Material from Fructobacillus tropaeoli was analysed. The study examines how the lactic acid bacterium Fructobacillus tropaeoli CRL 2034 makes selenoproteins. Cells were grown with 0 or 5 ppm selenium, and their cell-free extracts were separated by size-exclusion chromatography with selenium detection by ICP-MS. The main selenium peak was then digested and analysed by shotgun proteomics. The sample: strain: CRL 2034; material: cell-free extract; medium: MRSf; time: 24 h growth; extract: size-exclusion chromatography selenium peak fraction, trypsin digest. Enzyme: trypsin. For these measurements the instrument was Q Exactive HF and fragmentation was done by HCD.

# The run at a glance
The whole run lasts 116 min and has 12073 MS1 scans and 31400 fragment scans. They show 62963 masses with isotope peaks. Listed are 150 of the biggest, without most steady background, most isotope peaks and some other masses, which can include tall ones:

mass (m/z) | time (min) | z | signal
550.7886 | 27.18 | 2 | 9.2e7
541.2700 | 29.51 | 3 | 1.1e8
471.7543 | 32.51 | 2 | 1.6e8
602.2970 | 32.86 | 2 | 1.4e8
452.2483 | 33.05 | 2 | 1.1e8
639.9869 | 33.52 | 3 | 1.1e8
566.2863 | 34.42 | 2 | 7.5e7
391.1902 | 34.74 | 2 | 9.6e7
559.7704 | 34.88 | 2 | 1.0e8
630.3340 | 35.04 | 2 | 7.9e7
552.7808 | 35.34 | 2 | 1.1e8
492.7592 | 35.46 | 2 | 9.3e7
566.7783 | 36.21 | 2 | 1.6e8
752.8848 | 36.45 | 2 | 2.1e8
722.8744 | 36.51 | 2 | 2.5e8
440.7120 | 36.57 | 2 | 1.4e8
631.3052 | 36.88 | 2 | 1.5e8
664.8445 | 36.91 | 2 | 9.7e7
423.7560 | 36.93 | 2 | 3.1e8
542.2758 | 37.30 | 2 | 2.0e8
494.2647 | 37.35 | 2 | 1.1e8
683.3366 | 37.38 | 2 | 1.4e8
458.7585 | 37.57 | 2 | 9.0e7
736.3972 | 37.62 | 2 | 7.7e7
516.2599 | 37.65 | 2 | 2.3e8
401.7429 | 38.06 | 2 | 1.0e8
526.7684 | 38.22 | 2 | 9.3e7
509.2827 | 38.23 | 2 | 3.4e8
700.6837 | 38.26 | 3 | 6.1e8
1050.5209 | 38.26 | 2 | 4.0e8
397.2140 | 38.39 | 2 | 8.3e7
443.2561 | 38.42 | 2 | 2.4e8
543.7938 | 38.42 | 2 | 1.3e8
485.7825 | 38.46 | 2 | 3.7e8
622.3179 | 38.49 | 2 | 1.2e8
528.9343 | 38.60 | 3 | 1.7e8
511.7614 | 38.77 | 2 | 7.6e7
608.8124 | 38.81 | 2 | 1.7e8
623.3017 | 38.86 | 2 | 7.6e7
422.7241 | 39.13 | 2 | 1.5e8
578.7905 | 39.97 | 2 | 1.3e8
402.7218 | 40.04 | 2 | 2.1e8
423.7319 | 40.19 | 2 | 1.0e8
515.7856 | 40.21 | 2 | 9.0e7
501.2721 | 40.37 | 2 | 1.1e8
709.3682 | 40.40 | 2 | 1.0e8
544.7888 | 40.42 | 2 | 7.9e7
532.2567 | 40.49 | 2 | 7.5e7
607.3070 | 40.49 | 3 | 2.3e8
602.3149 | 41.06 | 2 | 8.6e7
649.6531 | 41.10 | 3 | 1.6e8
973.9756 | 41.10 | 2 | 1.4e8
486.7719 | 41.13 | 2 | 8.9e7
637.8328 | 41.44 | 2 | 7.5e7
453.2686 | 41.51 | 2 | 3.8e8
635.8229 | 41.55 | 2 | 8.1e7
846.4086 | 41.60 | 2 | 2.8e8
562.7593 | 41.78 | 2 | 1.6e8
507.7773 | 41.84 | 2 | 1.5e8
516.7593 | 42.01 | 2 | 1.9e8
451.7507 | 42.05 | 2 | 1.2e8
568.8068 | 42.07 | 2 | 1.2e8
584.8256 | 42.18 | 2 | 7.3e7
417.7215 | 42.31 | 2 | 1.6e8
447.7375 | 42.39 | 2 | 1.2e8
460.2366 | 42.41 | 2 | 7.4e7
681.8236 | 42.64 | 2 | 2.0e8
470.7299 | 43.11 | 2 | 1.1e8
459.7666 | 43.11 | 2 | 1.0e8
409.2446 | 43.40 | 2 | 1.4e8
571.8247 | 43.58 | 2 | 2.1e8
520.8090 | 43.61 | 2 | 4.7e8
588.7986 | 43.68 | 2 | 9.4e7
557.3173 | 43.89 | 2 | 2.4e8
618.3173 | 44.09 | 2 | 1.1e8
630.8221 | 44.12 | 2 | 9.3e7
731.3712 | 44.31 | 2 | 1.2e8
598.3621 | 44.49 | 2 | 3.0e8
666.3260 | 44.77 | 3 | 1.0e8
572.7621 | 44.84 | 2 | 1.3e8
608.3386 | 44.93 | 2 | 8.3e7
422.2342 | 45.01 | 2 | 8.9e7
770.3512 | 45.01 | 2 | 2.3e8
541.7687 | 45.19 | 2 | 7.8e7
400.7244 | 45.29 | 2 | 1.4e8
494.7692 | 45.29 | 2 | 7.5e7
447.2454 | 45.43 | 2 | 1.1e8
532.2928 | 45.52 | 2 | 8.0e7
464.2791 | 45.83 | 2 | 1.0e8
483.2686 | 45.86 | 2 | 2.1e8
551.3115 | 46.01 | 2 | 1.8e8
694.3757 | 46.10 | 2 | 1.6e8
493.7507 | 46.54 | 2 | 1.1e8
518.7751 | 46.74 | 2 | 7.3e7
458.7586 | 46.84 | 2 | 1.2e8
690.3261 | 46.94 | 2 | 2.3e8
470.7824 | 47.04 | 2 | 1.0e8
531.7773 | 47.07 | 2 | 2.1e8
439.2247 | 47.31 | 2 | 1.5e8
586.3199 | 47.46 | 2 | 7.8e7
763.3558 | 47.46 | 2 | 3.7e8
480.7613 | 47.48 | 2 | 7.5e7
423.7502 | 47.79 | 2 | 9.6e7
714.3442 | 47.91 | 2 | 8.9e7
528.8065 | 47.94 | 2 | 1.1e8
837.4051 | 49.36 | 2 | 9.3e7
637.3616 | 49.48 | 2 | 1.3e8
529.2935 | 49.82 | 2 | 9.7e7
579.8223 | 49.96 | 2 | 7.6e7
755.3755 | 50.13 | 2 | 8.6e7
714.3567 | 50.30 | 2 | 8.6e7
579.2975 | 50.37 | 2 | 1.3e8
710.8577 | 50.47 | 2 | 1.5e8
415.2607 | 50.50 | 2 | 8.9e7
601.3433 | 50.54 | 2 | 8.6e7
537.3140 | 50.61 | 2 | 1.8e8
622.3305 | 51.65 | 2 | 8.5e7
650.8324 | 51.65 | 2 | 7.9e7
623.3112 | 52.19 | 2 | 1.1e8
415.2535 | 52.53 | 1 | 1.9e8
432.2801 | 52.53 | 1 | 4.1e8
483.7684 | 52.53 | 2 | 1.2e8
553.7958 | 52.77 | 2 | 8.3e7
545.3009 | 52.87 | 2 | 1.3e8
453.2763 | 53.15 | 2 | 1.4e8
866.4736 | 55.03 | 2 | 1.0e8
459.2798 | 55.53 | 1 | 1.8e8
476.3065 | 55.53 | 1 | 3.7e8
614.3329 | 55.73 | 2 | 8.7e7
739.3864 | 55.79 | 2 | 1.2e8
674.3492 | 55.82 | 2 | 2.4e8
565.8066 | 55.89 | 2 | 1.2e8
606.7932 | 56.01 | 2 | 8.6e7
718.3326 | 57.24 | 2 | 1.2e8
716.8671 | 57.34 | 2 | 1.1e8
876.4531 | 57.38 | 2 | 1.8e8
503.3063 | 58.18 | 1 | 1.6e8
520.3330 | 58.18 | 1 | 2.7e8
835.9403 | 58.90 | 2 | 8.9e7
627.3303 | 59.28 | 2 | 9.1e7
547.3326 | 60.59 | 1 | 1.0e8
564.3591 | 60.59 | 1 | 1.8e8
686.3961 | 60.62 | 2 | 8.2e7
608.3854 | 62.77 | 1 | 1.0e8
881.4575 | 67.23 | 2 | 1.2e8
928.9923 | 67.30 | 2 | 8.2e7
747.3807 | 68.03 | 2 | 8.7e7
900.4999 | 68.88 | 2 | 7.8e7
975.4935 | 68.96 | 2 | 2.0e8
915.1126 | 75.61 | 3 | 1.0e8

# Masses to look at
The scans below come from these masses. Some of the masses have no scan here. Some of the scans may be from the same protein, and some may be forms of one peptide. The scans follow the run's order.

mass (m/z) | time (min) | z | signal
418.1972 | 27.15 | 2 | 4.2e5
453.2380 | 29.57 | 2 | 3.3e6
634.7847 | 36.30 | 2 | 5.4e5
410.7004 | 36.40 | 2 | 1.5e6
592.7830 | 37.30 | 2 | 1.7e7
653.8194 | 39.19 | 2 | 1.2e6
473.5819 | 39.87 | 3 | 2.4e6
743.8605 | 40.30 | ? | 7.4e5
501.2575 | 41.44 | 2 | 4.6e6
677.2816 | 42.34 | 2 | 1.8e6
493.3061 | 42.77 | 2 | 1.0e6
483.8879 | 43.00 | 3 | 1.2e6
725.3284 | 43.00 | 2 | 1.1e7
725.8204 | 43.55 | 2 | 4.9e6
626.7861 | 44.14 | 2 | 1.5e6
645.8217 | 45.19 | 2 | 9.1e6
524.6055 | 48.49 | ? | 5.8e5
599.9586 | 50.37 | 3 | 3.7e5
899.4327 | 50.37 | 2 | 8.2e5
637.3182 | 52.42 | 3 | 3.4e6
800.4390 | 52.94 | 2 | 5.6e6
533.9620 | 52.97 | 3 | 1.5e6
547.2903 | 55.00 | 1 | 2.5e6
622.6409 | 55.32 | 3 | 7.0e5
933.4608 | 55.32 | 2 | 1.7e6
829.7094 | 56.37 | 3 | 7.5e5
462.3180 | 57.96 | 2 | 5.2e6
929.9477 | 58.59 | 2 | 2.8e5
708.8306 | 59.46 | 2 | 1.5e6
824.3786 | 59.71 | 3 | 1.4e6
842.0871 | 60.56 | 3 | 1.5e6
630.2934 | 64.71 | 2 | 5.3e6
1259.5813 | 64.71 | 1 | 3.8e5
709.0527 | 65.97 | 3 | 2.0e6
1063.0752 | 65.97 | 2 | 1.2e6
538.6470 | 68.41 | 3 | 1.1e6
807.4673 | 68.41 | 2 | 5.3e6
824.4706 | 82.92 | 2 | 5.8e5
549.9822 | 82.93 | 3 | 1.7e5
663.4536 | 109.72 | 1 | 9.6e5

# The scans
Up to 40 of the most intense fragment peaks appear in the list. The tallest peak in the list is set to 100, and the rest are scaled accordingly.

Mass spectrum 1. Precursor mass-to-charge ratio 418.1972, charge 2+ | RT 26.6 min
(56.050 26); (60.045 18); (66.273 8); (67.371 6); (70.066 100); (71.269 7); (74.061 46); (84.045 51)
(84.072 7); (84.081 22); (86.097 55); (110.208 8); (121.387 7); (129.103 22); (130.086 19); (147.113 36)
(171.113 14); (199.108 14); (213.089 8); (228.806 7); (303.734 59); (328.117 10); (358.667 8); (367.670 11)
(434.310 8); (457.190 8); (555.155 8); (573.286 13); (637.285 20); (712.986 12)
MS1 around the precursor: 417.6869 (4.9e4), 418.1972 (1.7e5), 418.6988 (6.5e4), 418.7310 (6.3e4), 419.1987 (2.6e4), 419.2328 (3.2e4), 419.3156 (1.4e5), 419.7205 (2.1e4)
Best match: TPDDIM[+15.9949]K (90%)
From: Inosine 5'-monophosphate dehydrogenase (FTRO_0021870, A0A3F3H032)
Annotation: 70.066 (Imm-P), 86.097 (Imm-L/I), 74.061 (a1), 147.113 (y1), 84.081 (Imm-K-17), 129.103 (y1-18), 637.285 (y5), 130.086 (y1-17), 171.113 (a2), 199.108 (b2), 573.286 (y5-64), 367.670 (y6^2+), 213.089 (int PD), 358.667 (y6-18^2+)

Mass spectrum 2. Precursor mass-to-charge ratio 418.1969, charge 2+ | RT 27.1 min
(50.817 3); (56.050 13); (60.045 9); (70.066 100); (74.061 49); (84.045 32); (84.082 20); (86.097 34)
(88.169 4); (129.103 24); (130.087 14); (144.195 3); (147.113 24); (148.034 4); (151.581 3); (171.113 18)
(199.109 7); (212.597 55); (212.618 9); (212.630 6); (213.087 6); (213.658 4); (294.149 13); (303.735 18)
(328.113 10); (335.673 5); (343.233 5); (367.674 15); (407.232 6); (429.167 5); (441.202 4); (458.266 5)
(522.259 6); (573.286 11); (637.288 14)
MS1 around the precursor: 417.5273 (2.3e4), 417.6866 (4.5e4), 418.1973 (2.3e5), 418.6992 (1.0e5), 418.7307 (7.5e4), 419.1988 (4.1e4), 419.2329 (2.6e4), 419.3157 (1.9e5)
The same precursor as scan 1 and at about the same time. Recurring here: that scan's b2, y1, y5 and y6^2+.
Best match: TPDDIM[+15.9949]K (99%)
From: Inosine 5'-monophosphate dehydrogenase (FTRO_0021870, A0A3F3H032)
Annotation: 70.066 (Imm-P), 74.061 (a1), 86.097 (Imm-L/I), 147.113 (y1), 129.103 (y1-18), 84.082 (Imm-K-17), 171.113 (a2), 367.674 (y6^2+), 637.288 (y5), 130.087 (y1-17), 294.149 (y2), 573.286 (y5-64), 328.113 (int PDD), 199.109 (b2), 407.232 (y3), 522.259 (y4), 213.087 (int PD), 343.233 (y3-64), 335.673 (y6-64^2+), 429.167 (b4), 441.202 (int PDDI)

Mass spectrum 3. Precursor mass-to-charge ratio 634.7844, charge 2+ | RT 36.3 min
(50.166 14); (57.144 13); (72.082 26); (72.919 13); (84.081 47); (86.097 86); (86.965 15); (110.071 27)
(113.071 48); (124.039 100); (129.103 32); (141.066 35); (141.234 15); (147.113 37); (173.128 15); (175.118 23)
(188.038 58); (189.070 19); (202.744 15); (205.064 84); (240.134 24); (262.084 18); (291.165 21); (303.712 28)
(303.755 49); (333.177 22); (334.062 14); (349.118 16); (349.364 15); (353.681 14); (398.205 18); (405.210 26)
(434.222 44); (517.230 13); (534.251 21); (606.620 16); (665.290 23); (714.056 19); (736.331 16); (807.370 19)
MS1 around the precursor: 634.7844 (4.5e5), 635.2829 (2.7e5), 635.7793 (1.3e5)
Best match: GM[+15.9949]GSIAAMENGSK (99%)
From: Inosine 5'-monophosphate dehydrogenase (FTRO_0021870, A0A3F3H032)
Annotation: 86.097 (Imm-L/I), 205.064 (b2), 84.081 (Imm-K-17), 147.113 (y1), 141.066 (b2-64), 129.103 (y1-18), 405.210 (y4), 665.290 (y6), 291.165 (y3), 534.251 (y5), 807.370 (y8), 262.084 (b3), 398.205 (b5-64), 349.118 (b4), 736.331 (y7), 517.230 (y5-17)

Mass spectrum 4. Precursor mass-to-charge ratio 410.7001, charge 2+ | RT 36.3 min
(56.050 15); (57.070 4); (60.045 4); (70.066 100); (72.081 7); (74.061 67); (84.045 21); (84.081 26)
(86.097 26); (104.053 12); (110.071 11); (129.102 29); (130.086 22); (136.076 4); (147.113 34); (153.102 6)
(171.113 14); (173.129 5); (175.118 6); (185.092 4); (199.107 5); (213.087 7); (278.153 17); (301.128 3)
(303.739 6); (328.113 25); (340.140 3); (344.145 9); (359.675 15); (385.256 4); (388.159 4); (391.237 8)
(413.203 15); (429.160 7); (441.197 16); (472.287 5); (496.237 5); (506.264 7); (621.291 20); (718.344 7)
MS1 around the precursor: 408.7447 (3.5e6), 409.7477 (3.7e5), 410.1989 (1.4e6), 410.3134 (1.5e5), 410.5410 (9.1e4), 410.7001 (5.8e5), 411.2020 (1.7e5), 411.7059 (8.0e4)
Best match: TPDDIMK at M+1 (99%)
From: Inosine 5'-monophosphate dehydrogenase (FTRO_0021870, A0A3F3H032)
Annotation: 70.066 (Imm-P), 74.061 (a1), 147.113 (y1), 129.102 (y1-18), 84.081 (Imm-K-17), 86.097 (Imm-L/I), 328.113 (int PDD), 130.086 (y1-17), 621.291 (y5), 278.153 (y2), 441.197 (int PDDI), 359.675 (y6^2+), 171.113 (a2), 104.053 (Imm-M), 344.145 (int DDI), 391.237 (y3), 506.264 (y4), 213.087 (int PD), 718.344 (y6), 429.160 (b4), 199.107 (b2), 185.092 (int PD-28)

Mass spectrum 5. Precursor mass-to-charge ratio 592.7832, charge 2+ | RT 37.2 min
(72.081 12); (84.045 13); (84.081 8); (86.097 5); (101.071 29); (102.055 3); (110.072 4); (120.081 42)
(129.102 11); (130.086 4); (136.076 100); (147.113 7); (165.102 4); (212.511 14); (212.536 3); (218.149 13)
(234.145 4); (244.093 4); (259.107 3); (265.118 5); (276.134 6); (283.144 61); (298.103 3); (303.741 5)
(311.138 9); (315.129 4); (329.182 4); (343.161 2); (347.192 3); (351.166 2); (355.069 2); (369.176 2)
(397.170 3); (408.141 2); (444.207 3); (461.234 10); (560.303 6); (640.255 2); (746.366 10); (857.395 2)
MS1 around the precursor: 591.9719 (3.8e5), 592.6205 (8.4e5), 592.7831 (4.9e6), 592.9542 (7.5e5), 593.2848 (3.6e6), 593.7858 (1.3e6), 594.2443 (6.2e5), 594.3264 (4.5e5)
Best match: YFQGEVNEAK (99%)
From: Inosine 5'-monophosphate dehydrogenase (FTRO_0021870, A0A3F3H032)
Annotation: 136.076 (Imm-Y), 283.144 (a2), 120.081 (Imm-F), 101.071 (Imm-Q), 84.045 (Imm-E-18), 218.149 (y2), 72.081 (Imm-V), 129.102 (y1-18), 746.366 (y7), 461.234 (y4), 311.138 (b2), 84.081 (Imm-K-17), 147.113 (y1), 276.134 (int FQ), 560.303 (y5), 244.093 (int NE), 315.129 (int QGE), 329.182 (y3-18), 130.086 (y1-17), 347.192 (y3), 444.207 (y4-17), 102.055 (Imm-E), 343.161 (int EVN), 857.395 (y8-17)

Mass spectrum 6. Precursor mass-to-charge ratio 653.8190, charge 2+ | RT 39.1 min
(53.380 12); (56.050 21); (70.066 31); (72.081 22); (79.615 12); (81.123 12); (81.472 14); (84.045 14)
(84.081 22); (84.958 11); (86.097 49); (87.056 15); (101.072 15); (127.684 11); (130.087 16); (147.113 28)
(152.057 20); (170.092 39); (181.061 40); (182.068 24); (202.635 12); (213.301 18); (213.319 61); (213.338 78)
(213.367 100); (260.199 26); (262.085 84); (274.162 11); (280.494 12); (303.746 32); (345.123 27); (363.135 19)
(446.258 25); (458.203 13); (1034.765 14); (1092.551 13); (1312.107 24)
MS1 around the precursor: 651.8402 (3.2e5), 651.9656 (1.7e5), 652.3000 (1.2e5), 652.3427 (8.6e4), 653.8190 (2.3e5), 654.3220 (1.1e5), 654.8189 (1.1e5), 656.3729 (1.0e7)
Best match: NM[+15.9949]TIADQAGEIK (90%)
From: Inosine 5'-monophosphate dehydrogenase (FTRO_0021870, A0A3F3H032)
Annotation: 262.085 (b2), 86.097 (Imm-L/I), 147.113 (y1), 345.123 (b3-18), 260.199 (y2), 446.258 (y4), 84.081 (Imm-K-17), 363.135 (b3), 130.087 (y1-17), 87.056 (a1), 101.072 (Imm-Q), 84.045 (Imm-E-18), 458.203 (b4-18)

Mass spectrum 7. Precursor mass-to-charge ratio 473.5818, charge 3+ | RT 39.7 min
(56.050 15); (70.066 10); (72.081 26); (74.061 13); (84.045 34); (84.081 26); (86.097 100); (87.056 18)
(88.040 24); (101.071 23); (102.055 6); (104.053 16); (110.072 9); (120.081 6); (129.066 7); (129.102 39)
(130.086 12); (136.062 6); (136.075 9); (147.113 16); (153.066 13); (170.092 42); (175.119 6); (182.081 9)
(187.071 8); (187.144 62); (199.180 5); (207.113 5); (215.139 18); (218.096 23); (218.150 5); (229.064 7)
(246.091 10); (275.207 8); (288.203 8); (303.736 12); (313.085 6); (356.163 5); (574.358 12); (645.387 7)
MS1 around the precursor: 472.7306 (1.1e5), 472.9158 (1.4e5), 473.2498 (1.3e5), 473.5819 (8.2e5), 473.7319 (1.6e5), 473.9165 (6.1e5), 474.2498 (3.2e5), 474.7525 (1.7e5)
Best match: NMTIADQAGEIKK (90%)
From: Inosine 5'-monophosphate dehydrogenase (FTRO_0021870, A0A3F3H032)
Annotation: 86.097 (Imm-L/I), 129.102 (y1-18), 84.045 (Imm-E-18), 84.081 (Imm-K-17), 88.040 (Imm-D), 218.096 (a2), 101.071 (Imm-Q), 87.056 (a1), 147.113 (y1), 104.053 (Imm-M), 74.061 (y1^2+), 574.358 (y5), 130.086 (y1-17), 246.091 (b2), 275.207 (y2), 645.387 (y6), 229.064 (b2-17), 102.055 (Imm-E)

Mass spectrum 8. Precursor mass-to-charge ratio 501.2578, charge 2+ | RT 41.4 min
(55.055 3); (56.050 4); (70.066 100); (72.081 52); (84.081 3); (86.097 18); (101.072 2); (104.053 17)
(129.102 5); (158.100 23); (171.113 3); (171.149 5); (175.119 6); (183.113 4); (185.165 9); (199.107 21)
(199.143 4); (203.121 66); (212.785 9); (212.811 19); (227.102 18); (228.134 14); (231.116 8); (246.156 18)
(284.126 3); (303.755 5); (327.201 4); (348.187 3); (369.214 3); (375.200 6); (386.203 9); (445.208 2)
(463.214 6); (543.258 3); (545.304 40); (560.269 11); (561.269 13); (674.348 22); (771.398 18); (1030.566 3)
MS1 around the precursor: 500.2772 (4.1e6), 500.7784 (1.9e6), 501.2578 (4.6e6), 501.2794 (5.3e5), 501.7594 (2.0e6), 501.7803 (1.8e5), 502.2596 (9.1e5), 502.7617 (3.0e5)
Best match: MVPEGIEAR (99%)
From: Inosine 5'-monophosphate dehydrogenase (FTRO_0021870, A0A3F3H032)
Annotation: 70.066 (Imm-P), 203.121 (a2), 72.081 (Imm-V), 545.304 (y5), 674.348 (y6), 199.107 (int PE-28), 227.102 (int PE), 246.156 (y2), 771.398 (y7), 86.097 (Imm-L/I), 104.053 (Imm-M), 386.203 (y7^2+), 231.116 (b2), 175.119 (y1), 375.200 (y3), 284.126 (int PEG), 171.113 (int GI)

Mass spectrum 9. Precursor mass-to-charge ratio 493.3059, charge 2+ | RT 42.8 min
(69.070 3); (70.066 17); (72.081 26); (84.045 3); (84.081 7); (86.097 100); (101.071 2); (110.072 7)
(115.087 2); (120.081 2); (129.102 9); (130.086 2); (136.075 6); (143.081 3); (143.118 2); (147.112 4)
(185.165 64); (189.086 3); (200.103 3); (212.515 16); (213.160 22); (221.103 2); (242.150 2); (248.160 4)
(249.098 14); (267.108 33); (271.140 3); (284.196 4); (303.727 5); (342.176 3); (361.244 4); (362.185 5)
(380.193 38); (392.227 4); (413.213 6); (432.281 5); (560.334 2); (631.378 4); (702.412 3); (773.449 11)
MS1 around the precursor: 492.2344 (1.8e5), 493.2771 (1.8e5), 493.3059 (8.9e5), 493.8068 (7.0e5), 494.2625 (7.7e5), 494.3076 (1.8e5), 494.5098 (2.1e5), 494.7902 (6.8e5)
Best match: IVAAAQALTK (99%)
From: DNA repair protein RecN (recN, A0A3F3H089)
Annotation: 86.097 (Imm-L/I), 185.165 (a2), 72.081 (Imm-V), 213.160 (b2), 773.449 (y8), 129.102 (y1-18), 84.081 (Imm-K-17), 432.281 (y4), 361.244 (y3), 147.112 (y1), 284.196 (b3), 631.378 (y6), 248.160 (y2), 342.176 (int AAAQ), 143.081 (int AA), 271.140 (int AAQ), 702.412 (y7), 84.045 (Imm-Q-17), 200.103 (int AQ), 115.087 (int AA-28), 101.071 (Imm-Q), 130.086 (y1-17), 560.334 (y5), 242.150 (int VAA)

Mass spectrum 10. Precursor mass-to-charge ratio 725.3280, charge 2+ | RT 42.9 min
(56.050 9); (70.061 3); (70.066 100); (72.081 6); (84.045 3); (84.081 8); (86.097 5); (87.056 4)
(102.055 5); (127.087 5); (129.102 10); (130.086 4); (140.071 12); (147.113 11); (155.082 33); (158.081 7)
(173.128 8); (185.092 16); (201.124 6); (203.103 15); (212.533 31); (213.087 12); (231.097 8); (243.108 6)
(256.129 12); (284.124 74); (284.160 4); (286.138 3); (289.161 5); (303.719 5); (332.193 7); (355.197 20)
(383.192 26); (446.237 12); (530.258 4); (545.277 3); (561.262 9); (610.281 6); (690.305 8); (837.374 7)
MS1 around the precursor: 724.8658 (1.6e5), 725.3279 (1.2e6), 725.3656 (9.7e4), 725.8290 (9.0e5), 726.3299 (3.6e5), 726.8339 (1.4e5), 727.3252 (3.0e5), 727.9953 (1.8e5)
Best match: ETPGEVFEDNGQK (99%)
From: Inosine 5'-monophosphate dehydrogenase (FTRO_0021870, A0A3F3H032)
Annotation: 70.066 (Imm-P), 284.124 (int PGE), 383.192 (int PGEV), 203.103 (a2), 256.129 (int TPG), 213.087 (b2-18), 446.237 (y4), 147.113 (y1), 129.102 (y1-18), 561.262 (y5), 231.097 (b2), 690.305 (y6), 84.081 (Imm-K-17), 837.374 (y7), 332.193 (y3), 610.281 (y11^2+), 72.081 (Imm-V), 102.055 (a1), 87.056 (Imm-N), 130.086 (y1-17), 530.258 (int PGEVF), 286.138 (int GEV), 84.045 (Imm-E-18)

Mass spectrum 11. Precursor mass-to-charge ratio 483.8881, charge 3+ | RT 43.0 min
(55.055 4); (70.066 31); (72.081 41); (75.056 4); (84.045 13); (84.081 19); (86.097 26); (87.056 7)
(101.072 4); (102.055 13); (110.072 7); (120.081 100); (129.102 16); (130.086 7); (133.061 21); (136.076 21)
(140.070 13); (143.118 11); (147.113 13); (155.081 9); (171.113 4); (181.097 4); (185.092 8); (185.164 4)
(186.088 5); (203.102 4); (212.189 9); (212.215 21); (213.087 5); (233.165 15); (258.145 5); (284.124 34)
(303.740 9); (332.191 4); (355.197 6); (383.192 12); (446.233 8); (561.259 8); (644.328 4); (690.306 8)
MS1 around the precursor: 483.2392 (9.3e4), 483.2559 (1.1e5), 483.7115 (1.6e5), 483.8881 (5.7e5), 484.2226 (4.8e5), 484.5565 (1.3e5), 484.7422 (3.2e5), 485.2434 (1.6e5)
The same neutral mass as scan 10, in a different charge state and at about the same time. Recurring here: that scan's y1, y3, y4, y5 and y6.
Best match: ETPGEVFEDNGQK (90%)
From: Inosine 5'-monophosphate dehydrogenase (FTRO_0021870, A0A3F3H032)
Annotation: 120.081 (Imm-F), 72.081 (Imm-V), 284.124 (int PGE), 70.066 (Imm-P), 84.081 (Imm-K-17), 129.102 (y1-18), 102.055 (a1), 147.113 (y1), 84.045 (Imm-E-18), 383.192 (int PGEV), 155.081 (int PG), 561.259 (y5), 690.306 (y6), 446.233 (y4), 87.056 (Imm-N), 130.086 (y1-17), 186.088 (int GQ), 213.087 (b2-18), 258.145 (y2-17), 203.102 (a2), 332.191 (y3), 101.072 (Imm-Q)

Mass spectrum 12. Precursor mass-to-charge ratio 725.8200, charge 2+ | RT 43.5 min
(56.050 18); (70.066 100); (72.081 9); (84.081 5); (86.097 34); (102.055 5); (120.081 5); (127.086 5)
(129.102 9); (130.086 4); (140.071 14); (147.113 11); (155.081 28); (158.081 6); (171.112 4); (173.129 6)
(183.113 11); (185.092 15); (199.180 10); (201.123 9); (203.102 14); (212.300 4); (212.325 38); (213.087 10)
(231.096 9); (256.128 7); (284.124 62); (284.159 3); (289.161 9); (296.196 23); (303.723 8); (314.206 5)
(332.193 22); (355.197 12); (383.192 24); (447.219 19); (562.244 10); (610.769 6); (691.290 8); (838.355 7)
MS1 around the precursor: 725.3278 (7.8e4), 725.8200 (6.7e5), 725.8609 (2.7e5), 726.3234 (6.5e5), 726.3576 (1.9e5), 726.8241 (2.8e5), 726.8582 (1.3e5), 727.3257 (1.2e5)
Relative to scan 11, the neutral mass is about 0.98 Da heavier. Shared peaks include that scan's y1 and y3. Moved by the same mass: that scan's y4 to 447.219, y5 to 562.244, y6 to 691.290.
Best match: ETPGEVFEDN[+0.9840]GQK (99%)
From: Inosine 5'-monophosphate dehydrogenase (FTRO_0021870, A0A3F3H032)
Annotation: 70.066 (Imm-P), 284.124 (int PGE), 383.192 (int PGEV), 332.193 (y3), 447.219 (y4), 203.102 (a2), 147.113 (y1), 213.087 (b2-18), 562.244 (y5), 231.096 (b2), 72.081 (Imm-V), 129.102 (y1-18), 691.290 (y6), 256.128 (int TPG), 838.355 (y7), 610.769 (y11^2+), 120.081 (Imm-F), 84.081 (Imm-K-17), 102.055 (a1), 130.086 (y1-17)

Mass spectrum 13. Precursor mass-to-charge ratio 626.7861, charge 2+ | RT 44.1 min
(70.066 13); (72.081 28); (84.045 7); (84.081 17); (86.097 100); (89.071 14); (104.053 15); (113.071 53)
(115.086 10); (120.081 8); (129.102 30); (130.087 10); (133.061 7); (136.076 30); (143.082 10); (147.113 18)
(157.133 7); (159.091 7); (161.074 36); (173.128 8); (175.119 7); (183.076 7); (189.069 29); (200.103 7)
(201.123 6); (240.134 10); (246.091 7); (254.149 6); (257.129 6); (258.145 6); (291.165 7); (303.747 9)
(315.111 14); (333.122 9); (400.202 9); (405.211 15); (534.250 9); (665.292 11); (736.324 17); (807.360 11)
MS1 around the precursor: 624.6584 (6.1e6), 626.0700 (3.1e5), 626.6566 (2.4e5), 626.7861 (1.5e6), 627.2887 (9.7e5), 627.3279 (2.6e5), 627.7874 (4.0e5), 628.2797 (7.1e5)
Relative to scan 3, this peptide measures about 16.00 Da lighter. Recurring here: that scan's y1, y3, y4, y5, y6, y7 and y8. Shifted by that mass: scan 3's b2 to 189.069, b3 to 246.091, b4 to 333.122.
Best match: GMGSIAAMENGSK (99%)
From: Inosine 5'-monophosphate dehydrogenase (FTRO_0021870, A0A3F3H032)
Annotation: 86.097 (Imm-L/I), 161.074 (a2), 129.102 (y1-18), 189.069 (b2), 147.113 (y1), 736.324 (y7), 84.081 (Imm-K-17), 405.211 (y4), 104.053 (Imm-M), 315.111 (b4-18), 665.292 (y6), 807.360 (y8), 130.087 (y1-17), 143.082 (int AA), 115.086 (int AA-28), 240.134 (int GSI-18), 333.122 (b4), 534.250 (y5), 173.128 (int SI-28), 291.165 (y3), 246.091 (b3), 84.045 (Imm-E-18), 258.145 (int GSI), 201.123 (int SI)

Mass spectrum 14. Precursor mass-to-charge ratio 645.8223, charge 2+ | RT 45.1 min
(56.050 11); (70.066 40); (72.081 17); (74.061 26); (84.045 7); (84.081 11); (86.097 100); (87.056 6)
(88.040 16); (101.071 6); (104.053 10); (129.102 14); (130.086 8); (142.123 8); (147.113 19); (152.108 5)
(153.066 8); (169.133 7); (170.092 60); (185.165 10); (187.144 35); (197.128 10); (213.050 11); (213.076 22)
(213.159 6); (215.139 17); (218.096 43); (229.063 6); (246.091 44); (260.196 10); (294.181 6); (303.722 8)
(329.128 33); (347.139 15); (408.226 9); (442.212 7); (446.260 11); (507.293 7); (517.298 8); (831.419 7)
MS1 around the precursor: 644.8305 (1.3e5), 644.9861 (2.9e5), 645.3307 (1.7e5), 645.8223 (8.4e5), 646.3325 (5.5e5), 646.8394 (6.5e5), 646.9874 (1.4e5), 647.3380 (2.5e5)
Compared with scan 6, the neutral mass is about 15.99 Da lighter. The peaks in common include scan 6's y1, y2 and y4. Moved by the same mass: that scan's b2 to 246.091, b3 to 347.139.
Best match: NMTIADQAGEIK (99%)
From: Inosine 5'-monophosphate dehydrogenase (FTRO_0021870, A0A3F3H032)
Annotation: 86.097 (Imm-L/I), 246.091 (b2), 218.096 (a2), 187.144 (int TI-28), 329.128 (b3-18), 74.061 (Imm-T), 147.113 (y1), 215.139 (int TI), 88.040 (Imm-D), 347.139 (b3), 129.102 (y1-18), 446.260 (y4), 84.081 (Imm-K-17), 104.053 (Imm-M), 197.128 (int TI-18), 260.196 (y2), 517.298 (y5), 130.086 (y1-17), 831.419 (y8), 442.212 (b4-18), 84.045 (Imm-E-18), 101.071 (Imm-Q), 87.056 (a1), 229.063 (b2-17)

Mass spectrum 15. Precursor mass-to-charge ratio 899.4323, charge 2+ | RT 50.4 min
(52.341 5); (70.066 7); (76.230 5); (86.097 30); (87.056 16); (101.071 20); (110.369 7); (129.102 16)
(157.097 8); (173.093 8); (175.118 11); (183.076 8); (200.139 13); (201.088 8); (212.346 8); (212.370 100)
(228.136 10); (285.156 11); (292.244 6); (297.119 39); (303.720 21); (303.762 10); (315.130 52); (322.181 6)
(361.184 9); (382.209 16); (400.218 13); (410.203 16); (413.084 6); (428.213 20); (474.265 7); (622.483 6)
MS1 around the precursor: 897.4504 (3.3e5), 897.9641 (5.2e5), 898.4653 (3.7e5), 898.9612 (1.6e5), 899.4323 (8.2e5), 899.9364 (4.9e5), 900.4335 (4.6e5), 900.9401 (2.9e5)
Best match: EANLQPGEEDQLLADR (90%)
From: DNA repair protein RecN (recN, A0A3F3H089)
Annotation: 315.130 (b3), 297.119 (b3-18), 86.097 (Imm-L/I), 428.213 (b4), 101.071 (Imm-Q), 87.056 (Imm-N), 410.203 (b4-18), 400.218 (a4), 200.139 (int NL-28), 175.118 (y1), 228.136 (int NL), 361.184 (y3), 183.076 (b2-18), 173.093 (a2), 201.088 (b2), 70.066 (Imm-P), 474.265 (y4)

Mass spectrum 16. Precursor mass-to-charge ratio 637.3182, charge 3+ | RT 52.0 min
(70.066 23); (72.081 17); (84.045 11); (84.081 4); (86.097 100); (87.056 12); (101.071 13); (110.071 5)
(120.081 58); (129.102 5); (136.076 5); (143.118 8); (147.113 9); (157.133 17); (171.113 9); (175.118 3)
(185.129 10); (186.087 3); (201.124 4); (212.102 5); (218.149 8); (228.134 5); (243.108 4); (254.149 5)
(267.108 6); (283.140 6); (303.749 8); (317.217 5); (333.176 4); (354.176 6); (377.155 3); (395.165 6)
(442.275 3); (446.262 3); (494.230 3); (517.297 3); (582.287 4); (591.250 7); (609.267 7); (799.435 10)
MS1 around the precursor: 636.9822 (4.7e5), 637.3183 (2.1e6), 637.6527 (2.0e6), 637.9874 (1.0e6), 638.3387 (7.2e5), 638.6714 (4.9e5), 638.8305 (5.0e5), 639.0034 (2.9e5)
Best match: EHQVDLNQFPNAALDAK (99%)
From: Inosine 5'-monophosphate dehydrogenase (FTRO_0021870, A0A3F3H032)
Annotation: 86.097 (Imm-L/I), 120.081 (Imm-F), 70.066 (Imm-P), 157.133 (int AL-28), 72.081 (Imm-V), 101.071 (Imm-Q), 87.056 (Imm-N), 84.045 (Imm-E-18), 799.435 (y8), 185.129 (int AL), 147.113 (y1), 218.149 (y2), 609.267 (b5), 591.250 (b5-18), 354.176 (int PNAA), 395.165 (b3), 267.108 (b2), 283.140 (int PNA), 129.102 (y1-18), 110.071 (Imm-H), 212.102 (int PN), 228.134 (int QV), 84.081 (Imm-K-17), 582.287 (int PNAALD), 201.124 (y2-17), 243.108 (int NQ), 333.176 (y3), 494.230 (b4), 446.262 (y4), 517.297 (y5), 186.087 (int NA), 377.155 (b3-18)

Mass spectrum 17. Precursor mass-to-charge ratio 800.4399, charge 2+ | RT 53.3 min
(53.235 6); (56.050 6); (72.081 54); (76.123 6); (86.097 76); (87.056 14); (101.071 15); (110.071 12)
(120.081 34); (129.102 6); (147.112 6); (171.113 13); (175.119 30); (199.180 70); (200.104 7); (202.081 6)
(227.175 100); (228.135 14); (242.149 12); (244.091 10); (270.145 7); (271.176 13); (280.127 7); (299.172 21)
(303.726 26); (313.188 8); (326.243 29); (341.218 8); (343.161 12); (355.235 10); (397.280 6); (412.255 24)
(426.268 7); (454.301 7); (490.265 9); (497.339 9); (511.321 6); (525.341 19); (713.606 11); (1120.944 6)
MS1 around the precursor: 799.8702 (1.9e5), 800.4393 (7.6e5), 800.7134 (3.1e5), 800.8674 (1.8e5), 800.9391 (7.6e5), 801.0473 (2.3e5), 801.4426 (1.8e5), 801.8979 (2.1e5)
Best match: LIVAGAVGVTNDTVDR (90%)
From: Inosine 5'-monophosphate dehydrogenase (FTRO_0021870, A0A3F3H032)
Annotation: 227.175 (b2), 86.097 (Imm-L/I), 199.180 (a2), 72.081 (Imm-V), 175.119 (y1), 326.243 (b3), 299.172 (int VAGA), 525.341 (b6), 87.056 (Imm-N), 228.135 (int VAG), 171.113 (int VA), 490.265 (y4), 341.218 (int IVAG), 454.301 (b5), 200.104 (int AGA), 397.280 (b4)

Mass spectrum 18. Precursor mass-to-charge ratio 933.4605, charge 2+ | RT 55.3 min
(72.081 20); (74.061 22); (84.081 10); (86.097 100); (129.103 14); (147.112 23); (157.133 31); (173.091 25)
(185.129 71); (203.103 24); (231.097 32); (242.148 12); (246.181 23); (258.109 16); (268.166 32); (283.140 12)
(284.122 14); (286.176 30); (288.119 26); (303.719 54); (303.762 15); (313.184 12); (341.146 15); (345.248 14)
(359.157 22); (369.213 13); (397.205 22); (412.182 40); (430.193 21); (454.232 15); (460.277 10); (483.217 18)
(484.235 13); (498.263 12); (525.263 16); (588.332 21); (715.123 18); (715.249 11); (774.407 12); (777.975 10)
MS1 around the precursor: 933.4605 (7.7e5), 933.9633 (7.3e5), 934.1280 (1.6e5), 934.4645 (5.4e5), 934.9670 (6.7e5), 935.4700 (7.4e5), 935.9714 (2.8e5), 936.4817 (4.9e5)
Best match: IATEGAASDLYDAGADVVK (90%)
From: Inosine 5'-monophosphate dehydrogenase (FTRO_0021870, A0A3F3H032)
Annotation: 86.097 (Imm-L/I), 185.129 (b2), 268.166 (b3-18), 231.097 (int TE), 157.133 (a2), 286.176 (b3), 288.119 (int TEG), 173.091 (int AT), 203.103 (int TE-28), 246.181 (y2), 147.112 (y1), 397.205 (b4-18), 359.157 (int ATEG), 74.061 (Imm-T), 588.332 (y6), 72.081 (Imm-V), 525.263 (b6-18), 258.109 (int EGA), 454.232 (b5-18), 345.248 (y3), 129.103 (y1-18), 774.407 (y8), 84.081 (Imm-K-17), 460.277 (y4)

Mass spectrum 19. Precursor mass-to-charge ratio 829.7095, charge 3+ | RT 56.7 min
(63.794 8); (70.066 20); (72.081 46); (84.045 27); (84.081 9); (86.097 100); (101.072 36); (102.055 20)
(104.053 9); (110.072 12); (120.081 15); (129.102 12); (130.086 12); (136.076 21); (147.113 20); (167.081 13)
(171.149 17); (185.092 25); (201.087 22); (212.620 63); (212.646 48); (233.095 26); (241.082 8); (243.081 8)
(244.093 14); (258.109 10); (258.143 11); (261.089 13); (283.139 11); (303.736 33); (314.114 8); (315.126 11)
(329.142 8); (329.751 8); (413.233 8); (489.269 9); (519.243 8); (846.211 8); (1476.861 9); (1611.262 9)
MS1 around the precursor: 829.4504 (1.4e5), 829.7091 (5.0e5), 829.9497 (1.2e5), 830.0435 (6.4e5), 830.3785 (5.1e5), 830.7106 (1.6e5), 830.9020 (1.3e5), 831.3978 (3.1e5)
Best match: EMAEM[+15.9949]GVHNVQEAIDQAENVEK (60%)
From: Inosine 5'-monophosphate dehydrogenase (FTRO_0021870, A0A3F3H032), if the peptide is right
Annotation: 86.097 (Imm-L/I), 72.081 (Imm-V), 101.072 (Imm-Q), 84.045 (Imm-E-18), 233.095 (a2), 147.113 (y1), 102.055 (a1), 261.089 (b2), 130.086 (y1-17), 129.102 (y1-18), 110.072 (Imm-H), 258.143 (y2-18), 104.053 (Imm-M), 84.081 (Imm-K-17), 489.269 (y4), 314.114 (b3-18), 243.081 (b2-18)

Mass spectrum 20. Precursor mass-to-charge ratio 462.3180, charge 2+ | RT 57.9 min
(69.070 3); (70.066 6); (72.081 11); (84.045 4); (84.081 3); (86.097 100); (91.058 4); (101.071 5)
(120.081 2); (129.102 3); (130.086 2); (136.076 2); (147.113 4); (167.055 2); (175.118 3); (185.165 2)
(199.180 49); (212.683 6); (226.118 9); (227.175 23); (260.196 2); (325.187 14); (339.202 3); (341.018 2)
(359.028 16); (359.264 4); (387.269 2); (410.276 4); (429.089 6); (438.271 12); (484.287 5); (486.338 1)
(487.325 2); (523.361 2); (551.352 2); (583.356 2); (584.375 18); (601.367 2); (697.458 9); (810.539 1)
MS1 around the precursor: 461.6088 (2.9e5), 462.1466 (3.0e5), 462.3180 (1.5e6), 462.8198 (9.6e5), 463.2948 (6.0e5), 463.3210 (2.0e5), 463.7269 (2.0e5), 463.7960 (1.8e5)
Best match: IILPQVIK (99%)
From: Glutamine ABC transporter permease (FTRO_0013720, A0A3F3GXG1)
Annotation: 86.097 (Imm-L/I), 199.180 (a2), 227.175 (b2), 584.375 (y5), 325.187 (int PQV), 438.271 (int LPQV), 72.081 (Imm-V), 226.118 (int PQ), 697.458 (y6), 70.066 (Imm-P), 101.071 (Imm-Q), 147.113 (y1), 359.264 (y3), 84.045 (Imm-Q-17), 339.202 (int LPQ), 84.081 (Imm-K-17), 129.102 (y1-18), 260.196 (y2), 487.325 (y4), 130.086 (y1-17), 810.539 (y7)

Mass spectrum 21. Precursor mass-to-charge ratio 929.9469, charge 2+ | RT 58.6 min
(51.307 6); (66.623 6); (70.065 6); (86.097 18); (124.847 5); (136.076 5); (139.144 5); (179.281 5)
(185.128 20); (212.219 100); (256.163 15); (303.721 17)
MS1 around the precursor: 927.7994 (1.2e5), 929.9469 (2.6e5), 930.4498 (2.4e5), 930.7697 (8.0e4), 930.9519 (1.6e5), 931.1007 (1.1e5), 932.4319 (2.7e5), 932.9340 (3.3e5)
Best match: AIAMGGNAVM[+15.9949]LGSMFSGTK (30%); or AIAMGGNAVMLGSM[+15.9949]FSGTK (20%); or AIAM[+15.9949]GGNAVMLGSMFSGTK (5%)
Same sequence; the site is what is uncertain.
From: Inosine 5'-monophosphate dehydrogenase (FTRO_0021870, A0A3F3H032), if the peptide is right
Annotation for the first candidate: 185.128 (b2), 86.097 (Imm-L/I), 256.163 (b3)

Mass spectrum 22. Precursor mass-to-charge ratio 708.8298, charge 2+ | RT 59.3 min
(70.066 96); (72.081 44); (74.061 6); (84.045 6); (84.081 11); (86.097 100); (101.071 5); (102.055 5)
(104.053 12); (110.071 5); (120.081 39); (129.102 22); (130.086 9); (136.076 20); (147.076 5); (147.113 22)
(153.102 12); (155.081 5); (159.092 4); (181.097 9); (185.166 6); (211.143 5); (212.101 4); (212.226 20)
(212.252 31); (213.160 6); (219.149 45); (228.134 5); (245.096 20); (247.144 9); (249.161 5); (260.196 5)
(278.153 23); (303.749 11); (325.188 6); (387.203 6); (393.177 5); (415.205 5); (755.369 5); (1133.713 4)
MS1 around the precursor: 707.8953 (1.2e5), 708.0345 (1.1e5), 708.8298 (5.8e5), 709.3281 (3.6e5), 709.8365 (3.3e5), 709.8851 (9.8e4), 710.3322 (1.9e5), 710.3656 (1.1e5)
Best match: FVPM[+15.9949]GLTFDDMK (90%)
From: Inosine 5'-monophosphate dehydrogenase (FTRO_0021870, A0A3F3H032)
Annotation: 86.097 (Imm-L/I), 70.066 (Imm-P), 219.149 (a2), 72.081 (Imm-V), 120.081 (Imm-F), 278.153 (y2), 129.102 (y1-18), 147.113 (y1), 245.096 (int PM[+15.9949]), 104.053 (Imm-M), 84.081 (Imm-K-17), 247.144 (b2), 130.086 (y1-17), 74.061 (Imm-T), 393.177 (y3)

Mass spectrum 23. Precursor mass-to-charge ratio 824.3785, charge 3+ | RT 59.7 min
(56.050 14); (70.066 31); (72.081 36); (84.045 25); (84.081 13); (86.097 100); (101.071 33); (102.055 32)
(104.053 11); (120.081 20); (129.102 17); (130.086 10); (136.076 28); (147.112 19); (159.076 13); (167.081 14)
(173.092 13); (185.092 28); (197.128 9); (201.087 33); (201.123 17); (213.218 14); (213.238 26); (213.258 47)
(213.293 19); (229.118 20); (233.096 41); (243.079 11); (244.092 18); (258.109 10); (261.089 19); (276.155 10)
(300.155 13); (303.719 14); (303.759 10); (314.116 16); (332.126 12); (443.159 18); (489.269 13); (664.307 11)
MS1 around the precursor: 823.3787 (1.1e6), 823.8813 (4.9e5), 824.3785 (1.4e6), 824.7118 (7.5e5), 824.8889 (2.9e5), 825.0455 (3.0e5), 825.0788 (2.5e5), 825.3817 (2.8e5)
Best match: EMAEMGVHNVQEAIDQAENVEK (60%)
From: Inosine 5'-monophosphate dehydrogenase (FTRO_0021870, A0A3F3H032), if the peptide is right
Annotation: 86.097 (Imm-L/I), 233.096 (a2), 72.081 (Imm-V), 101.071 (Imm-Q), 201.087 (int AE), 102.055 (a1), 84.045 (Imm-E-18), 229.118 (int ID), 147.112 (y1), 261.089 (b2), 244.092 (int DQ), 443.159 (b4-18), 201.123 (int ID-28), 129.102 (y1-18), 314.116 (b3-18), 173.092 (int AE-28), 300.155 (int AID), 489.269 (y4), 84.081 (Imm-K-17), 332.126 (b3), 104.053 (Imm-M), 243.079 (b2-18), 258.109 (int QE), 276.155 (y2), 130.086 (y1-17)

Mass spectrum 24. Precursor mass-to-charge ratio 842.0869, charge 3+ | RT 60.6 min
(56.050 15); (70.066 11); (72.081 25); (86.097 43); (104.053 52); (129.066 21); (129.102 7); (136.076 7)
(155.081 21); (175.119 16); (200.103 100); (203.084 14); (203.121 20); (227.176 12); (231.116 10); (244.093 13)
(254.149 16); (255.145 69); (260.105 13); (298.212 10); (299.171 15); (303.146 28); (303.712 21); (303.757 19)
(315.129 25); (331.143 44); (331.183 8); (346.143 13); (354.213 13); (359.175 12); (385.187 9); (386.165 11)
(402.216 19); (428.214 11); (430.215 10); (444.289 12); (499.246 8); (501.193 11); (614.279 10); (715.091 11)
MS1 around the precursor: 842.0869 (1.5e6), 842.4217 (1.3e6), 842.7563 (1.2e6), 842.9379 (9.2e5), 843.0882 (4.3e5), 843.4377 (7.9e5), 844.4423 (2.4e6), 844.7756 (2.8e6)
Best match: AGAMVDAGADAIILDSAHGQSEGVLR (60%)
From: Inosine 5'-monophosphate dehydrogenase (FTRO_0021870, A0A3F3H032), if the peptide is right
Annotation: 200.103 (b3), 104.053 (Imm-M), 331.143 (b4), 86.097 (Imm-L/I), 303.146 (a4), 72.081 (Imm-V), 315.129 (int DAGA), 129.066 (b2), 203.121 (int MV-28), 402.216 (a5), 175.119 (y1), 203.084 (int AM), 260.105 (int GAM), 346.143 (int MVD), 244.093 (int DAG), 444.289 (y4), 227.176 (int II), 359.175 (int GAMV), 430.215 (b5), 298.212 (int AII), 231.116 (int MV)

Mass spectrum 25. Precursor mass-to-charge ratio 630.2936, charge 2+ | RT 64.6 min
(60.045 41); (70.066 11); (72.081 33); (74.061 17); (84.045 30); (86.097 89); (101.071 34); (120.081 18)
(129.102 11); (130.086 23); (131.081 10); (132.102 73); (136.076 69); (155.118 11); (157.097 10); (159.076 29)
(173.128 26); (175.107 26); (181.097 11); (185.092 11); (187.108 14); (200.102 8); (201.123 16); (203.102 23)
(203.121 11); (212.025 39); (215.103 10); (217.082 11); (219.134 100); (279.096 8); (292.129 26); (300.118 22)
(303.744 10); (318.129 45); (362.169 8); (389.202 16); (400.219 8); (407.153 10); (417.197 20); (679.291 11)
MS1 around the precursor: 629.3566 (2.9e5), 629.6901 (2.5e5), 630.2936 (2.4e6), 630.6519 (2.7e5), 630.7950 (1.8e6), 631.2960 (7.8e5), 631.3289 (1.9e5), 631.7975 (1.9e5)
Best match: TTDVFDYQASL (99%)
From: Inosine 5'-monophosphate dehydrogenase (FTRO_0021870, A0A3F3H032)
Annotation: 219.134 (y2), 86.097 (Imm-L/I), 132.102 (y1), 136.076 (Imm-Y), 318.129 (b3), 60.045 (Imm-S), 101.071 (Imm-Q), 72.081 (Imm-V), 84.045 (Imm-Q-17), 159.076 (int AS), 175.107 (a2), 292.129 (int YQ), 203.102 (b2), 300.118 (b3-18), 417.197 (b4), 120.081 (Imm-F), 74.061 (a1), 201.123 (y2-18), 389.202 (a4), 187.108 (int DV-28), 679.291 (b6), 185.092 (b2-18), 217.082 (int TD), 131.081 (int AS-28), 407.153 (int DYQ), 215.103 (int DV), 279.096 (int DY), 362.169 (int DVF), 400.219 (y4-18), 200.102 (int QA)

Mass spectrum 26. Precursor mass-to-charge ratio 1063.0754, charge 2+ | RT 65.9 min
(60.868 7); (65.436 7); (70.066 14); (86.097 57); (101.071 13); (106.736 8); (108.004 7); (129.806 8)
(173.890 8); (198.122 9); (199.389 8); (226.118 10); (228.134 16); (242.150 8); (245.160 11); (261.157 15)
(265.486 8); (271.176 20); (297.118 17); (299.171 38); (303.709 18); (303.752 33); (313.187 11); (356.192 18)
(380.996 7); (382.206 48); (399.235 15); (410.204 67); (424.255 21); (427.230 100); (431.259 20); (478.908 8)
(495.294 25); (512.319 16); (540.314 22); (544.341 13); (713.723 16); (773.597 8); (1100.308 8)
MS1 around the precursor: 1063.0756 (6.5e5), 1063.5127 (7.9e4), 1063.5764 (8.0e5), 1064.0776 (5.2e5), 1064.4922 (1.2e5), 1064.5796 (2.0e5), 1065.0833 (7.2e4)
Best match: GGLQAIPQGQFDAAQVLGLNK (90%)
From: Glutamine ABC transporter permease (FTRO_0013720, A0A3F3GXG1)
Annotation: 427.230 (b5), 410.204 (b5-17), 86.097 (Imm-L/I), 299.171 (int GLQ), 540.314 (b6), 431.259 (y4), 356.192 (b4), 228.134 (b3), 512.319 (a6), 261.157 (y2), 399.235 (a5), 70.066 (Imm-P), 101.071 (Imm-Q), 544.341 (y5), 313.187 (int LQA), 226.118 (int PQ), 198.122 (int PQ-28), 242.150 (int LQ)

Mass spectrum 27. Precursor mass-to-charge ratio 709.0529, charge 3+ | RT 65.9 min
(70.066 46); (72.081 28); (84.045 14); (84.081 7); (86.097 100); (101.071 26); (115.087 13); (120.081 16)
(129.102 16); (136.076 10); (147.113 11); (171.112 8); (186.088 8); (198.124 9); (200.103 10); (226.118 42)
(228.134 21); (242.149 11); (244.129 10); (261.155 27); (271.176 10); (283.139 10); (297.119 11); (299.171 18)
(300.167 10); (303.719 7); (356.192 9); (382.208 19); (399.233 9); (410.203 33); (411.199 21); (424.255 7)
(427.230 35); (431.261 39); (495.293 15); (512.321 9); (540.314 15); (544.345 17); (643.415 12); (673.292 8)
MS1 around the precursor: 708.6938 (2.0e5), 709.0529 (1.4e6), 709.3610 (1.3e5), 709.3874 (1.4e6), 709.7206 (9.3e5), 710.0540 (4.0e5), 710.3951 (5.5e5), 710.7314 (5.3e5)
The same neutral mass as scan 26, at another charge and at about the same time. Recurring here: scan 26's b3, b4, b5, b6, y2, y4 and y5.
Best match: GGLQAIPQGQFDAAQVLGLNK (90%)
From: Glutamine ABC transporter permease (FTRO_0013720, A0A3F3GXG1)
Annotation: 86.097 (Imm-L/I), 70.066 (Imm-P), 226.118 (int PQ), 431.261 (y4), 427.230 (b5), 410.203 (b5-17), 72.081 (Imm-V), 261.155 (y2), 101.071 (Imm-Q), 411.199 (int PQGQ), 228.134 (b3), 299.171 (int GLQ), 544.345 (y5), 129.102 (y1-18), 120.081 (Imm-F), 540.314 (b6), 84.045 (Imm-Q-17), 643.415 (y6), 147.113 (y1), 242.149 (int LQ), 244.129 (y2-17), 283.139 (int PQG), 200.103 (int QA), 356.192 (b4), 512.321 (a6), 198.124 (int PQ-28), 399.233 (a5), 673.292 (int PQGQFD), 186.088 (int QG), 171.112 (int GL), 84.081 (Imm-K-17)

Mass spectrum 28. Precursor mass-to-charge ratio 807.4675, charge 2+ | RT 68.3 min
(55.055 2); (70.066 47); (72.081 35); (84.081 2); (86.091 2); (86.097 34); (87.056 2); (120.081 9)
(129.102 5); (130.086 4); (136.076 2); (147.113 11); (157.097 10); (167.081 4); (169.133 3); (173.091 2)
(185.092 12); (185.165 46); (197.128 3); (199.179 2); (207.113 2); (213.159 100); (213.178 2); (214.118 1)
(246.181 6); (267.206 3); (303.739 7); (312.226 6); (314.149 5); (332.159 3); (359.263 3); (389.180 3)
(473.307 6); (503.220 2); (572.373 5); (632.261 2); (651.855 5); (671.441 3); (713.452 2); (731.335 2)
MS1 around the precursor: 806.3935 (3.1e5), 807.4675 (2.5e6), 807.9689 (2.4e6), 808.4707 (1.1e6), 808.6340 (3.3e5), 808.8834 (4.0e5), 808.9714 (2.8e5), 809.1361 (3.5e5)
Best match: IVVPSFGNEVVNLVK (99%)
From: Glutamine ABC transporter permease (FTRO_0013720, A0A3F3GXG1)
Annotation: 213.159 (b2), 70.066 (Imm-P), 185.165 (a2), 72.081 (Imm-V), 86.097 (Imm-L/I), 185.092 (int PS), 147.113 (y1), 157.097 (int PS-28), 120.081 (Imm-F), 473.307 (y4), 312.226 (b3), 246.181 (y2), 572.373 (y5), 314.149 (int PSF-18), 651.855 (y12^2+), 129.102 (y1-18), 167.081 (int PS-18), 130.086 (y1-17), 671.441 (y6), 169.133 (int VP-28), 197.128 (int VP), 332.159 (int PSF), 359.263 (y3), 389.180 (int PSFG), 84.081 (Imm-K-17), 632.261 (int PSFGNE), 503.220 (int PSFGN), 87.056 (Imm-N), 214.118 (int VN)

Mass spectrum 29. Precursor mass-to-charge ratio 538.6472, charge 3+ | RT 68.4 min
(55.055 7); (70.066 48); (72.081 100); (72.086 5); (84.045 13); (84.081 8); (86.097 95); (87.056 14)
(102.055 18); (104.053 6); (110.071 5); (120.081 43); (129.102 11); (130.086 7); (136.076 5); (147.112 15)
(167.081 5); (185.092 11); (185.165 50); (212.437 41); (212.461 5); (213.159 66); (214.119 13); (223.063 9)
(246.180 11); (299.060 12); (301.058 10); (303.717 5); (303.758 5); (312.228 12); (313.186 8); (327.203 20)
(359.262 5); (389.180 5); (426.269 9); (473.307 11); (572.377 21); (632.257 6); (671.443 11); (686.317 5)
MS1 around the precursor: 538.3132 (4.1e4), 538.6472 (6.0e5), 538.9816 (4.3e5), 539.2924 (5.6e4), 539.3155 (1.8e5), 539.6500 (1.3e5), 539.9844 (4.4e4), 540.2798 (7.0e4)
Same neutral mass as scan 28, in a different charge state and at about the same time. Recurring here: scan 28's b2, b3, y1, y2, y3, y4, y5 and y6.
Best match: IVVPSFGNEVVNLVK (99%)
From: Glutamine ABC transporter permease (FTRO_0013720, A0A3F3GXG1)
Annotation: 72.081 (Imm-V), 86.097 (Imm-L/I), 213.159 (b2), 185.165 (a2), 70.066 (Imm-P), 120.081 (Imm-F), 572.377 (y5), 327.203 (int VNL), 102.055 (Imm-E), 147.112 (y1), 87.056 (Imm-N), 214.119 (int VN), 84.045 (Imm-E-18), 312.228 (b3), 473.307 (y4), 246.180 (y2), 129.102 (y1-18), 671.443 (y6), 185.092 (int PS), 426.269 (int VVNL), 84.081 (Imm-K-17), 313.186 (int VVN), 130.086 (y1-17), 389.180 (int PSFG), 359.262 (y3), 167.081 (int PS-18)

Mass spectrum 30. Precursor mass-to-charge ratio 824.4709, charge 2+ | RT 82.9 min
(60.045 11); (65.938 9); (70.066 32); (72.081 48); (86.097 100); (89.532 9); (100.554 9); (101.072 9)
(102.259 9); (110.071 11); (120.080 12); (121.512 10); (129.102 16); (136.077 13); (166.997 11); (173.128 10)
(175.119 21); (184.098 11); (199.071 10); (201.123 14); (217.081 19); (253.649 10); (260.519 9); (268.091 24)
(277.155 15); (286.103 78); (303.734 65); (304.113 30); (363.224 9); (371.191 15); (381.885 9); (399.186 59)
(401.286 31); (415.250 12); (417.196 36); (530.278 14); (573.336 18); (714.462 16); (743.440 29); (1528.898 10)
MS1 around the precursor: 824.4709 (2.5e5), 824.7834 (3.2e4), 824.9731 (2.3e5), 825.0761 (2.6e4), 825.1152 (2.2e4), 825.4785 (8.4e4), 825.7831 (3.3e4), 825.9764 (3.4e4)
Best match: DTSLIYVIGLGDILR (99%)
From: Glutamine ABC transporter permease (FTRO_0013720, A0A3F3GXG1)
Annotation: 86.097 (Imm-L/I), 286.103 (b3-18), 399.186 (b4-18), 72.081 (Imm-V), 417.196 (b4), 401.286 (y3), 304.113 (b3), 743.440 (y7), 175.119 (y1), 217.081 (b2), 573.336 (y5), 277.155 (int IY), 201.123 (int SL), 530.278 (b5), 136.077 (Imm-Y), 60.045 (Imm-S), 199.071 (b2-18), 173.128 (int SL-28)

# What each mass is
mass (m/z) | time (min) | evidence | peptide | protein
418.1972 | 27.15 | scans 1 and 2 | TPDDIM[+15.9949]K | Inosine 5'-monophosphate dehydrogenase (A0A3F3H032)
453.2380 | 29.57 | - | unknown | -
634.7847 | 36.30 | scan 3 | GM[+15.9949]GSIAAMENGSK | Inosine 5'-monophosphate dehydrogenase (A0A3F3H032)
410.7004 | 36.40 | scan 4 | TPDDIMK at M+1 | Inosine 5'-monophosphate dehydrogenase (A0A3F3H032)
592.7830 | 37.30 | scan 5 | YFQGEVNEAK | Inosine 5'-monophosphate dehydrogenase (A0A3F3H032)
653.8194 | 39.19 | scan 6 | NM[+15.9949]TIADQAGEIK | Inosine 5'-monophosphate dehydrogenase (A0A3F3H032)
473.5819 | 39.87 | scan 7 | NMTIADQAGEIKK | Inosine 5'-monophosphate dehydrogenase (A0A3F3H032)
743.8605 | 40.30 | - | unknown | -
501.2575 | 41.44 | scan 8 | MVPEGIEAR | Inosine 5'-monophosphate dehydrogenase (A0A3F3H032)
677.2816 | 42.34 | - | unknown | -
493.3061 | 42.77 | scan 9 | IVAAAQALTK | recN
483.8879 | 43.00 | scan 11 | ETPGEVFEDNGQK | Inosine 5'-monophosphate dehydrogenase (A0A3F3H032)
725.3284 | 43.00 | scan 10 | ETPGEVFEDNGQK | Inosine 5'-monophosphate dehydrogenase (A0A3F3H032)
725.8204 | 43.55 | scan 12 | ETPGEVFEDN[+0.9840]GQK | Inosine 5'-monophosphate dehydrogenase (A0A3F3H032)
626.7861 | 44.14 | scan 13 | GMGSIAAMENGSK | Inosine 5'-monophosphate dehydrogenase (A0A3F3H032)
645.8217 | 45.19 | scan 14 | NMTIADQAGEIK | Inosine 5'-monophosphate dehydrogenase (A0A3F3H032)
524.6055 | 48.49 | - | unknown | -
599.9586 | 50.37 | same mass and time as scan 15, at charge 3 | EANLQPGEEDQLLADR | recN
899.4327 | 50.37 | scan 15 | EANLQPGEEDQLLADR | recN
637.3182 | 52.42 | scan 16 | EHQVDLNQFPNAALDAK | Inosine 5'-monophosphate dehydrogenase (A0A3F3H032)
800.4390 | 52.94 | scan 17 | LIVAGAVGVTNDTVDR | Inosine 5'-monophosphate dehydrogenase (A0A3F3H032)
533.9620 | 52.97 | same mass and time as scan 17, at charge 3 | LIVAGAVGVTNDTVDR | Inosine 5'-monophosphate dehydrogenase (A0A3F3H032)
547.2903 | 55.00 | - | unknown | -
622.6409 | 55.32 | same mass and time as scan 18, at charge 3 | IATEGAASDLYDAGADVVK | Inosine 5'-monophosphate dehydrogenase (A0A3F3H032)
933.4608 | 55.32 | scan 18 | IATEGAASDLYDAGADVVK | Inosine 5'-monophosphate dehydrogenase (A0A3F3H032)
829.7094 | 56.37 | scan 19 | EMAEM[+15.9949]GVHNVQEAIDQAENVEK (uncertain) | Inosine 5'-monophosphate dehydrogenase (A0A3F3H032), if the peptide is right
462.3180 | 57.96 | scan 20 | IILPQVIK | Glutamine ABC transporter permease (A0A3F3GXG1)
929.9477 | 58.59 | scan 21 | AIAMGGNAVM[+15.9949]LGSMFSGTK (only a guess) | Inosine 5'-monophosphate dehydrogenase (A0A3F3H032), if the peptide is right
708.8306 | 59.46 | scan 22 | FVPM[+15.9949]GLTFDDMK | Inosine 5'-monophosphate dehydrogenase (A0A3F3H032)
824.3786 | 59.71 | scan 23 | EMAEMGVHNVQEAIDQAENVEK (uncertain) | Inosine 5'-monophosphate dehydrogenase (A0A3F3H032), if the peptide is right
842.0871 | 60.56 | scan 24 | AGAMVDAGADAIILDSAHGQSEGVLR (uncertain) | Inosine 5'-monophosphate dehydrogenase (A0A3F3H032), if the peptide is right
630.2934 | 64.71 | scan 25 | TTDVFDYQASL | Inosine 5'-monophosphate dehydrogenase (A0A3F3H032)
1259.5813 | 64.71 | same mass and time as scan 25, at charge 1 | TTDVFDYQASL | Inosine 5'-monophosphate dehydrogenase (A0A3F3H032)
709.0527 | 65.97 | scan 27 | GGLQAIPQGQFDAAQVLGLNK | Glutamine ABC transporter permease (A0A3F3GXG1)
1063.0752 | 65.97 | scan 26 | GGLQAIPQGQFDAAQVLGLNK | Glutamine ABC transporter permease (A0A3F3GXG1)
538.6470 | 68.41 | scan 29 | IVVPSFGNEVVNLVK | Glutamine ABC transporter permease (A0A3F3GXG1)
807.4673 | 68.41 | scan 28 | IVVPSFGNEVVNLVK | Glutamine ABC transporter permease (A0A3F3GXG1)
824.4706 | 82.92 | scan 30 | DTSLIYVIGLGDILR | Glutamine ABC transporter permease (A0A3F3GXG1)
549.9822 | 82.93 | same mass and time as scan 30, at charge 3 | DTSLIYVIGLGDILR | Glutamine ABC transporter permease (A0A3F3GXG1)
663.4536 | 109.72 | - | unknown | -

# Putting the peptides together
- Scans 1, 2, 3, 4, 5, 6, 7, 8, 10, 11, 12, 13, 14, 16, 17, 18, 22 and 25: 12 peptides of Inosine 5'-monophosphate dehydrogenase (FTRO_0021870, A0A3F3H032). These scans cover residues 10-21, 80-92, 95-111, 114-129, 174-192, 239-245, 265-277, 283-295, 298-307, 309-317 and 360-370 of its 370 residues. Scans 19, 21, 23 and 24 may belong here too.
- Scans 9 and 15: 2 peptides of DNA repair protein RecN (recN, A0A3F3H089). These scans cover residues 204-219 and 362-371 of its 560 residues.
- Scans 20, 26, 27, 28, 29 and 30: 4 peptides of Glutamine ABC transporter permease (FTRO_0013720, A0A3F3GXG1). These scans cover residues 105-125 and 132-169 of its 213 residues.